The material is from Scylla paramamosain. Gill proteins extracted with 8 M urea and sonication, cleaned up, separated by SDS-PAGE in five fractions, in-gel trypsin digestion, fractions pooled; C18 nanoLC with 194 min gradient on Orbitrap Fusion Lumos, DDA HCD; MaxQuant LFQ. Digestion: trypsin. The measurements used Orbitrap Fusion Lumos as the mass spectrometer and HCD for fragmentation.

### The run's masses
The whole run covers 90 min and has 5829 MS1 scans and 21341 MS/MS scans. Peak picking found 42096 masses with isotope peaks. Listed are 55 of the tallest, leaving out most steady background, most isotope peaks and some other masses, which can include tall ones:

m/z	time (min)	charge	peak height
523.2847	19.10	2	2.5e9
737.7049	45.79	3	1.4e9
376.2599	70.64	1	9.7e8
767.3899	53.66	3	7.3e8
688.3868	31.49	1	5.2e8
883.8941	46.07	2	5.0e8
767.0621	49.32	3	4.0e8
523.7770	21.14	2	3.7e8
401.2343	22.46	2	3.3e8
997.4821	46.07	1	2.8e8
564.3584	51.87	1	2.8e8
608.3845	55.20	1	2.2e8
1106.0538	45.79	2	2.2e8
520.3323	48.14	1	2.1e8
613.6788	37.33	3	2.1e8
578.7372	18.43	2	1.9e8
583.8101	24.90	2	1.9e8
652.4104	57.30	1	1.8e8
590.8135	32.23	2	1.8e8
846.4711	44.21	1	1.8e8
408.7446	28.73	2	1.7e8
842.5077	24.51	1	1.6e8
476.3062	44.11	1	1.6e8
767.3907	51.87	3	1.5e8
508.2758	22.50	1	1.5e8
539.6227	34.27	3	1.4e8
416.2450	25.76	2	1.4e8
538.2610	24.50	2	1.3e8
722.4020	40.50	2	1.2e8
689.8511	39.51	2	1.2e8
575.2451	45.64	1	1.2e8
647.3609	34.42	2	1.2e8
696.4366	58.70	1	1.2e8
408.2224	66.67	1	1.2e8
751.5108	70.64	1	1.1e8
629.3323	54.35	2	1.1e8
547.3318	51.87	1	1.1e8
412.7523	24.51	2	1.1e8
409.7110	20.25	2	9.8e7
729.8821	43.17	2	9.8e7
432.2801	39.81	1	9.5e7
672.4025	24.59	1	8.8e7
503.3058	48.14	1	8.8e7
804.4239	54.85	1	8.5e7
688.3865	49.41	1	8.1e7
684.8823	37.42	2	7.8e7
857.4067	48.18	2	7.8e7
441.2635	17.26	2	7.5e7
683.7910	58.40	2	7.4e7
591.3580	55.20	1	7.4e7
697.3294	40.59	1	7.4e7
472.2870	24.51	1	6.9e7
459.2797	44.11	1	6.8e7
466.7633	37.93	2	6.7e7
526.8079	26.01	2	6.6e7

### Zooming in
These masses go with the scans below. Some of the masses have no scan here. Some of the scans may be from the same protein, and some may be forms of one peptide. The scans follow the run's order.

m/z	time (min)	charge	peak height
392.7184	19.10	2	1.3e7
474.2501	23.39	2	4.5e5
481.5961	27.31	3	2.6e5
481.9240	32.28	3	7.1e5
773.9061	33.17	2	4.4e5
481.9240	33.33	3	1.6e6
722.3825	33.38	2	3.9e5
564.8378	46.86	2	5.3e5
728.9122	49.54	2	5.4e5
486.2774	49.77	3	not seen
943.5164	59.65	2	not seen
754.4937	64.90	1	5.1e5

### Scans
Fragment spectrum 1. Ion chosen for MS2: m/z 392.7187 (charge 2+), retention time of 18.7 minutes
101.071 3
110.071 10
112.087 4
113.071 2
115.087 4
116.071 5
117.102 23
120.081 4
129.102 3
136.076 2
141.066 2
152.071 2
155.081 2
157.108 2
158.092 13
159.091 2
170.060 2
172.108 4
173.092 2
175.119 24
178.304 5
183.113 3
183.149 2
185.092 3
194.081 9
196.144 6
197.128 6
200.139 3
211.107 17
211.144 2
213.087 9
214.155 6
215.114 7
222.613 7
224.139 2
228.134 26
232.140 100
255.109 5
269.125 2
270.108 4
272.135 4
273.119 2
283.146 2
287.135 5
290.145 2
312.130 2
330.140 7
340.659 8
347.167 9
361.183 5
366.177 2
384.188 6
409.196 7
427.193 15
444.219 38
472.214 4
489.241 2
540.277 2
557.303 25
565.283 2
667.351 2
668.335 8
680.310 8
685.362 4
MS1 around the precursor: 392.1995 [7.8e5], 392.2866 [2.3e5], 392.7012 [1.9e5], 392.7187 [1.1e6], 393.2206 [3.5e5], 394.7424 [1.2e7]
Best match: VQLPDGR
P(correct): 99%
From: Pro-resilin (O3P69_014894, A0AAW0TYE1)
Matched peaks:
m/z 101.071: imm(Q)
m/z 112.087: imm(R-NH3)
m/z 157.108: y1-H2O
m/z 158.092: y1-NH3
m/z 175.119: y1
m/z 183.149: int(LP-CO)
m/z 185.092: int(PD-CO)
m/z 200.139: a2
m/z 211.107: b2-NH3
m/z 211.144: int(LP)
m/z 213.087: int(PD)
m/z 215.114: y2-NH3
m/z 222.613: y4++
m/z 228.134: b2
m/z 232.140: y2
m/z 270.108: int(PDG)
m/z 330.140: y3-NH3
m/z 347.167: y3
m/z 427.193: y4-NH3
m/z 444.219: y4
m/z 540.277: y5-NH3
m/z 557.303: y5
m/z 667.351: y6-H2O
m/z 668.335: y6-NH3
m/z 685.362: y6

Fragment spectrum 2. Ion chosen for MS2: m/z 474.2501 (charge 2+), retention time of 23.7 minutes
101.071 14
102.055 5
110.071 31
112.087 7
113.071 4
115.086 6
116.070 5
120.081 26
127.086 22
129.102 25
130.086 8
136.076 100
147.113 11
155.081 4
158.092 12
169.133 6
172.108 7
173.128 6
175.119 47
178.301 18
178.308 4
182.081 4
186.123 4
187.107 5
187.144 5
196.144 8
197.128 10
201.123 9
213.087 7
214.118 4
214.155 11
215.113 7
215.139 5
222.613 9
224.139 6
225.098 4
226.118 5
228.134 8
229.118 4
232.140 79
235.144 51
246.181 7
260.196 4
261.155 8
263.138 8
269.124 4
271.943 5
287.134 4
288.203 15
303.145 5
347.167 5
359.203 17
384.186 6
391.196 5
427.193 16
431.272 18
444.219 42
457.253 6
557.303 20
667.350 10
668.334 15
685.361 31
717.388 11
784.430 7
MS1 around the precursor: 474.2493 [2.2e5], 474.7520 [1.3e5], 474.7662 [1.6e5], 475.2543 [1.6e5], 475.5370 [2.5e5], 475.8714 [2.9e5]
Relative to scan 1, the neutral mass is about 163.06 Da heavier. Recurring here: scan 1's y1, y2, y3, y4, y4++, y5 and y6. Moved by the same mass: that scan's b2 to 391.196 (b3 here).
Best match: YVQLPDGR
P(correct): 99%
From: Pro-resilin (O3P69_014894, A0AAW0TYE1)
Matched peaks:
m/z 101.071: imm(Q)
m/z 112.087: imm(R-NH3)
m/z 136.076: imm(Y)
m/z 158.092: y1-NH3
m/z 175.119: y1
m/z 213.087: int(PD)
m/z 215.113: y2-NH3
m/z 222.613: y4++
m/z 228.134: int(VQ)
m/z 232.140: y2
m/z 235.144: a2
m/z 263.138: b2
m/z 347.167: y3
m/z 391.196: b3
m/z 427.193: y4-NH3
m/z 444.219: y4
m/z 557.303: y5
m/z 667.350: y6-H2O
m/z 668.334: y6-NH3
m/z 685.361: y6
m/z 784.430: y7

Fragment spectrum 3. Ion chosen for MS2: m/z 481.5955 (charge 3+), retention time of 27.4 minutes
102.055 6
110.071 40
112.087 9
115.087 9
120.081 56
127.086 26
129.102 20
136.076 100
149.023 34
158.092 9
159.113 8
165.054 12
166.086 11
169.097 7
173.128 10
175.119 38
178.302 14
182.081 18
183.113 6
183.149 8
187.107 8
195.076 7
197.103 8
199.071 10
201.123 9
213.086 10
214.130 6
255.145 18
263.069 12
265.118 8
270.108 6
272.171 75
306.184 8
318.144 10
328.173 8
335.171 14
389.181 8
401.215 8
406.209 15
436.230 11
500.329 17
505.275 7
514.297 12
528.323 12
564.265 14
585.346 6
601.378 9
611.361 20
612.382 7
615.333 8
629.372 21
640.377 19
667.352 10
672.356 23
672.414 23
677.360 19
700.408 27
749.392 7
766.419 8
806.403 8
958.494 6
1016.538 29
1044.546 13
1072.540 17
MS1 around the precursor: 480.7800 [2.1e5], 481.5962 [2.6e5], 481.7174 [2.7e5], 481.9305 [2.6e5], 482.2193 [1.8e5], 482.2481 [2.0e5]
Best match: VNGRPLEYIEPR
P(correct): 99%
From: Small ribosomal subunit protein uS9 (O3P69_017658, A0AAW0U011)
Matched peaks:
m/z 102.055: imm(E)
m/z 112.087: imm(R-NH3)
m/z 136.076: imm(Y)
m/z 158.092: y1-NH3
m/z 175.119: y1
m/z 255.145: y2-NH3
m/z 272.171: y2
m/z 328.173: int(NGR)
m/z 401.215: y3
m/z 514.297: y4
m/z 615.333: y10++
m/z 672.356: y11++
m/z 677.360: y5
m/z 749.392: b7-NH3
m/z 766.419: b7
m/z 806.403: y6
m/z 1016.538: y8

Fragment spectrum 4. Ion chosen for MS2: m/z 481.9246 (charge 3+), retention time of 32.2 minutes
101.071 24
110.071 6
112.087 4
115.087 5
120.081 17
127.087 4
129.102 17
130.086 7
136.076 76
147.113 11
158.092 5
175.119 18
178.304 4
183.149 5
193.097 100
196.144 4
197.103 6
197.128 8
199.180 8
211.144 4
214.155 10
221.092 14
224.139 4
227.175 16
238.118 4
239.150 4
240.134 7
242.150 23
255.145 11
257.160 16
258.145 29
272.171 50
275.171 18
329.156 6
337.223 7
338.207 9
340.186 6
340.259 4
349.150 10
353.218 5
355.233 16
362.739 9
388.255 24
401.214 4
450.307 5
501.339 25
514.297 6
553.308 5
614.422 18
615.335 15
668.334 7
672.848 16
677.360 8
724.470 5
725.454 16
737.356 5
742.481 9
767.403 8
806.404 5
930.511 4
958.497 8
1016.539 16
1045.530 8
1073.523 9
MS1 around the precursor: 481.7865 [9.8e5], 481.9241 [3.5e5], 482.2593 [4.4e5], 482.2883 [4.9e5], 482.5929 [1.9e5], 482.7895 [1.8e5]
Relative to scan 3, this peptide measures about 0.99 Da heavier. The peaks in common include scan 3's y1, y2, y3, y4, y5, y6, y8 and y10++. Shifted by that mass, divided by the ion's charge: that scan's b7 to 767.403, y11++ to 672.848.
Best match: VN(+0.98)GRPLEYIEPR
P(correct): 99%
From: Small ribosomal subunit protein uS9 (O3P69_017658, A0AAW0U011)
Matched peaks:
m/z 112.087: imm(R-NH3)
m/z 136.076: imm(Y)
m/z 158.092: y1-NH3
m/z 175.119: y1
m/z 255.145: y2-NH3
m/z 272.171: y2
m/z 329.156: int(N(+0.98)GR)
m/z 340.186: int(PLE)
m/z 401.214: y3
m/z 514.297: y4
m/z 615.335: y10++
m/z 672.848: y11++
m/z 677.360: y5
m/z 767.403: b7
m/z 806.404: y6
m/z 1016.539: y8

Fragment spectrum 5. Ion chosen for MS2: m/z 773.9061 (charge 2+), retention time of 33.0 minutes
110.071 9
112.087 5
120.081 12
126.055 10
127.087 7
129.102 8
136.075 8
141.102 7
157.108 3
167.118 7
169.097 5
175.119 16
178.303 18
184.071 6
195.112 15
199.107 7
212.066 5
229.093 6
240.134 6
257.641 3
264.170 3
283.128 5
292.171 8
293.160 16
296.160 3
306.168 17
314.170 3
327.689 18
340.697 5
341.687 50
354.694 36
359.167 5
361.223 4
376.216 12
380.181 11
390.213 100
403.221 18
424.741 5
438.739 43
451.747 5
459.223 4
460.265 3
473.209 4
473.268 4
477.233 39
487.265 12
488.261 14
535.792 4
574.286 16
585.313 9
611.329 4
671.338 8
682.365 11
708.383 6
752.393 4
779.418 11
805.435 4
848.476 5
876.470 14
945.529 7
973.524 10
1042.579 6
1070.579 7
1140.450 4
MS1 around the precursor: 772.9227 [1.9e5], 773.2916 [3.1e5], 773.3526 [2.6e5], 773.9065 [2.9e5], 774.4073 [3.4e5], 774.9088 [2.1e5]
Best match: APYRPPPPPPPPTY
P(correct): 99%
From: Pro-resilin (O3P69_014894, A0AAW0TYE1)
Matched peaks:
m/z 112.087: imm(R-NH3)
m/z 136.075: imm(Y)
m/z 141.102: a2
m/z 167.118: int(PP-CO)
m/z 169.097: b2
m/z 195.112: int(PP)
m/z 199.107: int(PT)
m/z 283.128: y2
m/z 296.160: int(PPT)
m/z 380.181: y3
m/z 390.213: b7++
m/z 438.739: b8++
m/z 459.223: y4-H2O
m/z 460.265: a4
m/z 477.233: y4
m/z 487.265: b9++
m/z 488.261: b4
m/z 535.792: b10++
m/z 574.286: y5
m/z 585.313: b5
m/z 611.329: int(PYRPP)
m/z 671.338: y6
m/z 682.365: b6
m/z 708.383: int(PYRPPP)
m/z 779.418: b7
m/z 848.476: a8
m/z 876.470: b8
m/z 945.529: a9
m/z 973.524: b9
m/z 1042.579: a10
m/z 1070.579: b10

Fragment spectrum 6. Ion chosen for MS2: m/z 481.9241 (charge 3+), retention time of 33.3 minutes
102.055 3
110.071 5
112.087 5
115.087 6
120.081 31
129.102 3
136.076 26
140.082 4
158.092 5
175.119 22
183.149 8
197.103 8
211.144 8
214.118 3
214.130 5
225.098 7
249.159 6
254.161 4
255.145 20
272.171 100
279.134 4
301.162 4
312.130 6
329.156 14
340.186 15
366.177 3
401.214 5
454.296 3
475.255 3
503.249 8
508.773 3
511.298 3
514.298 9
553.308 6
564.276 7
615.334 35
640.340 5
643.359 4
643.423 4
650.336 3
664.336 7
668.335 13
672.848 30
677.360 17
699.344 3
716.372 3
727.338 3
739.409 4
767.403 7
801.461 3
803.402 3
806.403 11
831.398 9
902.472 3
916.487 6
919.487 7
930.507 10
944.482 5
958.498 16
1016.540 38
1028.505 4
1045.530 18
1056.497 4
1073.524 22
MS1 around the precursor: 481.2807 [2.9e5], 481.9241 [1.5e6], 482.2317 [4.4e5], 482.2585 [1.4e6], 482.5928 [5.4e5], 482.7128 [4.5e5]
The same precursor as scan 4. Shared peaks include that scan's y2, y3, y4, y5, y6, y8, y10++ and y11++.
Best match: VN(+0.98)GRPLEYIEPR
P(correct): 99%
From: Small ribosomal subunit protein uS9 (O3P69_017658, A0AAW0U011)
Matched peaks:
m/z 102.055: imm(E)
m/z 112.087: imm(R-NH3)
m/z 136.076: imm(Y)
m/z 158.092: y1-NH3
m/z 175.119: y1
m/z 183.149: int(PL-CO)
m/z 211.144: int(PL)
m/z 214.130: int(GR)
m/z 254.161: y2-H2O
m/z 255.145: y2-NH3
m/z 272.171: y2
m/z 329.156: int(N(+0.98)GR)
m/z 340.186: int(PLE)
m/z 401.214: y3
m/z 503.249: int(PLEY)
m/z 508.773: y8++
m/z 514.298: y4
m/z 615.334: y10++
m/z 664.336: y11-NH3++
m/z 672.848: y11++
m/z 677.360: y5
m/z 739.409: a7
m/z 767.403: b7
m/z 806.403: y6
m/z 919.487: y7
m/z 1016.540: y8

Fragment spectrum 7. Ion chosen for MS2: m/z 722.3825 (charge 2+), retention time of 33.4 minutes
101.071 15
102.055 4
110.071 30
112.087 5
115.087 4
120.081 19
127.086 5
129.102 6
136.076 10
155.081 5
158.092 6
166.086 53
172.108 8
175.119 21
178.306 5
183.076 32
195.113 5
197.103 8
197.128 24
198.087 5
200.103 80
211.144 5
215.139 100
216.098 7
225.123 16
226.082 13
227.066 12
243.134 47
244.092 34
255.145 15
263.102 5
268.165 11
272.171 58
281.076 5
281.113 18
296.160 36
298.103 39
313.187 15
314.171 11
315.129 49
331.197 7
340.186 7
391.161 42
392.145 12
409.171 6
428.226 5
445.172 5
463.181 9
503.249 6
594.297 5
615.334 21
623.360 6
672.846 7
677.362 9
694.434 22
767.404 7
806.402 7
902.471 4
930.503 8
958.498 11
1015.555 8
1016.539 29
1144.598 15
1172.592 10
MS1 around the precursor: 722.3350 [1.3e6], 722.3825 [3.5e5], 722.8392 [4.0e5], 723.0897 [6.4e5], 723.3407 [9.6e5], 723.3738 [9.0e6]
Same neutral mass as scan 6, at another charge and at about the same time. The peaks in common include that scan's b7, y1, y2, y5, y6, y8, y10++ and y11++.
Best match: VN(+0.98)GRPLEYIEPR
P(correct): 99%
From: Small ribosomal subunit protein uS9 (O3P69_017658, A0AAW0U011)
Matched peaks:
m/z 102.055: imm(E)
m/z 112.087: imm(R-NH3)
m/z 136.076: imm(Y)
m/z 158.092: y1-NH3
m/z 175.119: y1
m/z 255.145: y2-NH3
m/z 272.171: y2
m/z 428.226: b4
m/z 615.334: y10++
m/z 672.846: y11++
m/z 677.362: y5
m/z 767.404: b7
m/z 806.402: y6
m/z 1016.539: y8
m/z 1144.598: a10
m/z 1172.592: b10

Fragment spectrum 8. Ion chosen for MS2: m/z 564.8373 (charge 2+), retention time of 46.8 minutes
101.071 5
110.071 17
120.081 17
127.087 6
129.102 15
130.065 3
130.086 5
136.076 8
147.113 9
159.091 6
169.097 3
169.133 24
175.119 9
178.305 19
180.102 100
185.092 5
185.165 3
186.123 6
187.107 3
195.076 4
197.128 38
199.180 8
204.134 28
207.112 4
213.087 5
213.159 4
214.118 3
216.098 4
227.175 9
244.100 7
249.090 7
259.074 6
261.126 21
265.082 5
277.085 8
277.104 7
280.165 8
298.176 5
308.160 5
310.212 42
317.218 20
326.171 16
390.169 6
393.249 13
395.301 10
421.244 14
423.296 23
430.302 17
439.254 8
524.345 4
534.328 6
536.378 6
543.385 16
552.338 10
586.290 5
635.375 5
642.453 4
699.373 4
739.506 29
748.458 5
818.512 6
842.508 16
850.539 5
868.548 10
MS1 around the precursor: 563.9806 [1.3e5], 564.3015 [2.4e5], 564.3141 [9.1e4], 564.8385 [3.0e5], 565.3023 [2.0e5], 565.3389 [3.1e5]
Best match: LM(+15.99)EPVLLLGK
P(correct): 99%
From: Small ribosomal subunit protein uS9 (O3P69_017658, A0AAW0U011)
Matched peaks:
m/z 129.102: y1-H2O
m/z 130.086: y1-NH3
m/z 147.113: y1
m/z 186.123: y2-H2O
m/z 187.107: y2-NH3
m/z 197.128: b2-CH4SO
m/z 204.134: y2
m/z 261.126: b2
m/z 310.212: int(PVL)
m/z 317.218: y3
m/z 326.171: b3-CH4SO
m/z 390.169: b3
m/z 423.296: int(PVLL)
m/z 430.302: y4
m/z 439.254: int(EPVL)
m/z 536.378: int(PVLLL)
m/z 543.385: y5
m/z 586.290: b5
m/z 635.375: b6-CH4SO
m/z 642.453: y6
m/z 699.373: b6
m/z 739.506: y7
m/z 748.458: b7-CH4SO
m/z 850.539: y8-H2O
m/z 868.548: y8

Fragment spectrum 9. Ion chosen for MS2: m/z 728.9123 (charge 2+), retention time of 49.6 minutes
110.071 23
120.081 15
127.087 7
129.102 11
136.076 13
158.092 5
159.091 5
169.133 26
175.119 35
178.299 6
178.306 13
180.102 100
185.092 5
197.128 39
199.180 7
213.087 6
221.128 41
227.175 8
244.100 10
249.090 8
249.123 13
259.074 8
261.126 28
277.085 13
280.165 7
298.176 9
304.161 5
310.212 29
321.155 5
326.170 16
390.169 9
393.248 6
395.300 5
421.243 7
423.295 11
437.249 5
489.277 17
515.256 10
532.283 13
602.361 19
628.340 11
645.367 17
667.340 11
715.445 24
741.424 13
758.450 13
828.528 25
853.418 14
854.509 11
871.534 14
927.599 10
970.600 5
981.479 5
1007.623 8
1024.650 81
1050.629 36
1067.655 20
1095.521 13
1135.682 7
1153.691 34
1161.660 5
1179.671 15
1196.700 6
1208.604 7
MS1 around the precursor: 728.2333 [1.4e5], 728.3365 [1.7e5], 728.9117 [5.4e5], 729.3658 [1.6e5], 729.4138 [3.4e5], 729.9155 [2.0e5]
Relative to scan 8, this peptide measures about 328.15 Da heavier. Recurring here: scan 8's b2 and b3. Shifted by that mass: scan 8's y2 to 532.283 (y4 here), y3 to 645.367 (y5 here), y4 to 758.450 (y6 here), y5 to 871.534 (y7 here), y6 to 970.600 (y8 here).
Best match: LM(+15.99)EPVLLLGK(+43.01)ER
P(correct): 85%
From: Small ribosomal subunit protein uS9 (O3P69_017658, A0AAW0U011)
Matched peaks:
m/z 158.092: y1-NH3
m/z 175.119: y1
m/z 197.128: b2-CH4SO
m/z 261.126: b2
m/z 304.161: y2
m/z 310.212: int(PVL)
m/z 326.170: b3-CH4SO
m/z 390.169: b3
m/z 423.295: int(PVLL)
m/z 515.256: y4-NH3
m/z 532.283: y4
m/z 628.340: y5-NH3
m/z 645.367: y5
m/z 741.424: y6-NH3
m/z 758.450: y6
m/z 854.509: y7-NH3
m/z 871.534: y7
m/z 970.600: y8
m/z 1050.629: y9-NH3
m/z 1067.655: y9
m/z 1179.671: y10-NH3
m/z 1196.700: y10

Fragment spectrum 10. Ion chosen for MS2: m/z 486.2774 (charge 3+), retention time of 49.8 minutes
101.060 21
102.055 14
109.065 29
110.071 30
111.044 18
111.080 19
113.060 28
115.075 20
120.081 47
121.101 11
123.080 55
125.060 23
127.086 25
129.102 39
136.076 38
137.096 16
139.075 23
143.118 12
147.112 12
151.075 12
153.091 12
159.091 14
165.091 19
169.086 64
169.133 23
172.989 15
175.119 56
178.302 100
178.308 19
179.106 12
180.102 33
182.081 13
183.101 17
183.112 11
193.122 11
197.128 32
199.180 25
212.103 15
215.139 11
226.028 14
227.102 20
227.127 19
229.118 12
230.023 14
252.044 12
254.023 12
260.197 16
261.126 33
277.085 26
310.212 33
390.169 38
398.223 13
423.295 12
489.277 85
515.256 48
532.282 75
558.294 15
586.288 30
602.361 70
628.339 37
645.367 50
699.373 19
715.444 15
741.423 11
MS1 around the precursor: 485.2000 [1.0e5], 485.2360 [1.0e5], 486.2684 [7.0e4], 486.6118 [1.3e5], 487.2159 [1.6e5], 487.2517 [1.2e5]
Same neutral mass as scan 9, in a different charge state and at about the same time. The peaks in common include that scan's b2, b3, y1, y4 and y5.
Best match: LM(+15.99)EPVLLLGK(+43.01)ER
P(correct): 90%
From: Small ribosomal subunit protein uS9 (O3P69_017658, A0AAW0U011)
Matched peaks:
m/z 102.055: imm(E)
m/z 175.119: y1
m/z 197.128: b2-CH4SO
m/z 261.126: b2
m/z 310.212: int(PVL)
m/z 390.169: b3
m/z 423.295: int(PVLL)
m/z 515.256: y4-NH3
m/z 532.282: y4
m/z 558.294: a5
m/z 586.288: b5
m/z 628.339: y5-NH3
m/z 645.367: y5
m/z 699.373: b6
m/z 741.423: y6-NH3

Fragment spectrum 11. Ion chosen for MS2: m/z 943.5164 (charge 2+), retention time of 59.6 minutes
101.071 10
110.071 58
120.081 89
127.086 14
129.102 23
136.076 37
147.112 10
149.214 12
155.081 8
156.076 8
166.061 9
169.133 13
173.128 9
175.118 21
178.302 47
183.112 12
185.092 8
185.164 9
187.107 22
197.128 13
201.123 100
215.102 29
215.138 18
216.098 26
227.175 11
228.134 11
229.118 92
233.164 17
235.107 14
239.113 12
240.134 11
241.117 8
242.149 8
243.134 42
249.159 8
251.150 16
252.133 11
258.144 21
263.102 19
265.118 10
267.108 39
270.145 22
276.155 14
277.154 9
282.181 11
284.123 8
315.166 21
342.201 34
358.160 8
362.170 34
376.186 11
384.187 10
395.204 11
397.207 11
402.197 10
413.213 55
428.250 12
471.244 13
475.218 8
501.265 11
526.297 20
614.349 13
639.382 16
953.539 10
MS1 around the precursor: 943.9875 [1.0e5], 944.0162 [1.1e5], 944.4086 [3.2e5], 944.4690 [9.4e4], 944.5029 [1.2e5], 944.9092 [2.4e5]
Best match: DLLEYLSVSQVIIHEK
P(correct): 99%
From: Peptidase S1 domain-containing protein (O3P69_014856, A0AAW0TZH5)
Matched peaks:
m/z 101.071: imm(Q)
m/z 110.071: imm(H)
m/z 129.102: y1-H2O
m/z 136.076: imm(Y)
m/z 147.112: y1
m/z 201.123: a2
m/z 229.118: b2
m/z 258.144: y2-H2O
m/z 276.155: y2
m/z 315.166: int(VSQ)
m/z 342.201: b3
m/z 395.204: y3-H2O
m/z 402.197: int(SVSQ)
m/z 413.213: y3
m/z 428.250: int(SQVI)
m/z 471.244: b4
m/z 526.297: y4
m/z 639.382: y5
m/z 953.539: y8

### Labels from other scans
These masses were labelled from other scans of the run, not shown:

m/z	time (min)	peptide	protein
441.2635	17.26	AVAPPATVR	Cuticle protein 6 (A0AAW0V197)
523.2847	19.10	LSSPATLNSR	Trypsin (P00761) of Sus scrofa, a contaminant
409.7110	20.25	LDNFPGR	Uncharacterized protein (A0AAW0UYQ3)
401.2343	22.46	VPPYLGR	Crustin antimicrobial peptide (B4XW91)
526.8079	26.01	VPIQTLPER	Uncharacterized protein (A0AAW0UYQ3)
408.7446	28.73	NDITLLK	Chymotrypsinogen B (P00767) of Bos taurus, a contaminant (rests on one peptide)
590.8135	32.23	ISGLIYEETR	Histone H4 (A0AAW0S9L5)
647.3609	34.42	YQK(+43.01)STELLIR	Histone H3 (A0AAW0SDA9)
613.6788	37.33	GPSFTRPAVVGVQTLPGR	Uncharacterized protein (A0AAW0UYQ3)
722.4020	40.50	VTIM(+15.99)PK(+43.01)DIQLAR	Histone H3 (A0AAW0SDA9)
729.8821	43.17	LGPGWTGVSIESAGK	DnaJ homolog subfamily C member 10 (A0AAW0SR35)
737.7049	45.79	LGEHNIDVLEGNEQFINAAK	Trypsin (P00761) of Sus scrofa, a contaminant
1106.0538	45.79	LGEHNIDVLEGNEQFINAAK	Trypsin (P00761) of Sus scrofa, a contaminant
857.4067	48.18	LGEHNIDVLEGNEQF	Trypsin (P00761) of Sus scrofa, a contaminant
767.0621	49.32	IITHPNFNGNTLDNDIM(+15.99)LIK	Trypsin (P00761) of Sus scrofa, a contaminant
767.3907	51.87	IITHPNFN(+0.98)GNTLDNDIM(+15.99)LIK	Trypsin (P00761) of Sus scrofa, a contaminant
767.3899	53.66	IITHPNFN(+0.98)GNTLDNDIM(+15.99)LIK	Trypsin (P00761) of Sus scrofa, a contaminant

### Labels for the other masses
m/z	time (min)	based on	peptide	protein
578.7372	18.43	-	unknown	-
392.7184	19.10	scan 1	VQLPDGR	Pro-resilin (A0AAW0TYE1)
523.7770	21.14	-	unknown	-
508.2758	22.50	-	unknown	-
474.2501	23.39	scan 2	YVQLPDGR	Pro-resilin (A0AAW0TYE1)
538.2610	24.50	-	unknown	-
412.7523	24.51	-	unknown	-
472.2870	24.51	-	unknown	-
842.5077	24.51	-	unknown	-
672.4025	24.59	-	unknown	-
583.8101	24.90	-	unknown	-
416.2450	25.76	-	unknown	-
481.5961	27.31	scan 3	VNGRPLEYIEPR	Small ribosomal subunit protein uS9 (A0AAW0U011)
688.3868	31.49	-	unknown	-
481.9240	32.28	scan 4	VN(+0.98)GRPLEYIEPR	Small ribosomal subunit protein uS9 (A0AAW0U011)
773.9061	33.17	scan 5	APYRPPPPPPPPTY	Pro-resilin (A0AAW0TYE1)
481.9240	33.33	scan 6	VN(+0.98)GRPLEYIEPR	Small ribosomal subunit protein uS9 (A0AAW0U011)
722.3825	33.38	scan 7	VN(+0.98)GRPLEYIEPR	Small ribosomal subunit protein uS9 (A0AAW0U011)
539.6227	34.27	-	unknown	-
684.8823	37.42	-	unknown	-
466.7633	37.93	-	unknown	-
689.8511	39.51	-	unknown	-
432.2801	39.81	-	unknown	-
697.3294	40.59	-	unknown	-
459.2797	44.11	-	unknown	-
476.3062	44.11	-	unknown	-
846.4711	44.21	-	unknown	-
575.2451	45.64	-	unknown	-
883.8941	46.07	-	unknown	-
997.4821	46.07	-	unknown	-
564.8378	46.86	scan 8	LM(+15.99)EPVLLLGK	Small ribosomal subunit protein uS9 (A0AAW0U011)
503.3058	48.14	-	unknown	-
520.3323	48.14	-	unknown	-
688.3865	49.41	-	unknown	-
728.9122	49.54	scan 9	LM(+15.99)EPVLLLGK(+43.01)ER	Small ribosomal subunit protein uS9 (A0AAW0U011)
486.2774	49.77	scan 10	LM(+15.99)EPVLLLGK(+43.01)ER	Small ribosomal subunit protein uS9 (A0AAW0U011)
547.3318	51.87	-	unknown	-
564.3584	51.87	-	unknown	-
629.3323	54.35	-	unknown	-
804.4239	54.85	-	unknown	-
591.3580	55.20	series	likely a PEG-type polymer or detergent, one of a series with steps of C2H4O	-
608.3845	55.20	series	likely a PEG-type polymer or detergent, one of a series with steps of C2H4O	-
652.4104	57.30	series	likely a PEG-type polymer or detergent, one of a series with steps of C2H4O	-
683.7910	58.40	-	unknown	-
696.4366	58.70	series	likely a PEG-type polymer or detergent, one of a series with steps of C2H4O	-
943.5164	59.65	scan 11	DLLEYLSVSQVIIHEK	Peptidase S1 domain-containing protein (A0AAW0TZH5)
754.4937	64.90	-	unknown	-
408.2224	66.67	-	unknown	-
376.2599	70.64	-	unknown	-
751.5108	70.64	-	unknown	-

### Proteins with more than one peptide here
- Scans 1, 2 and 5: 3 peptides of Pro-resilin (O3P69_014894, A0AAW0TYE1). These scans cover residues 196-203 and 649-662 of its 1164 residues.
- Scans 3, 4, 6, 7, 8, 9 and 10: 3 peptides of Small ribosomal subunit protein uS9 (O3P69_017658, A0AAW0U011). These scans cover residues 107-118 and 124-135 of its 219 residues.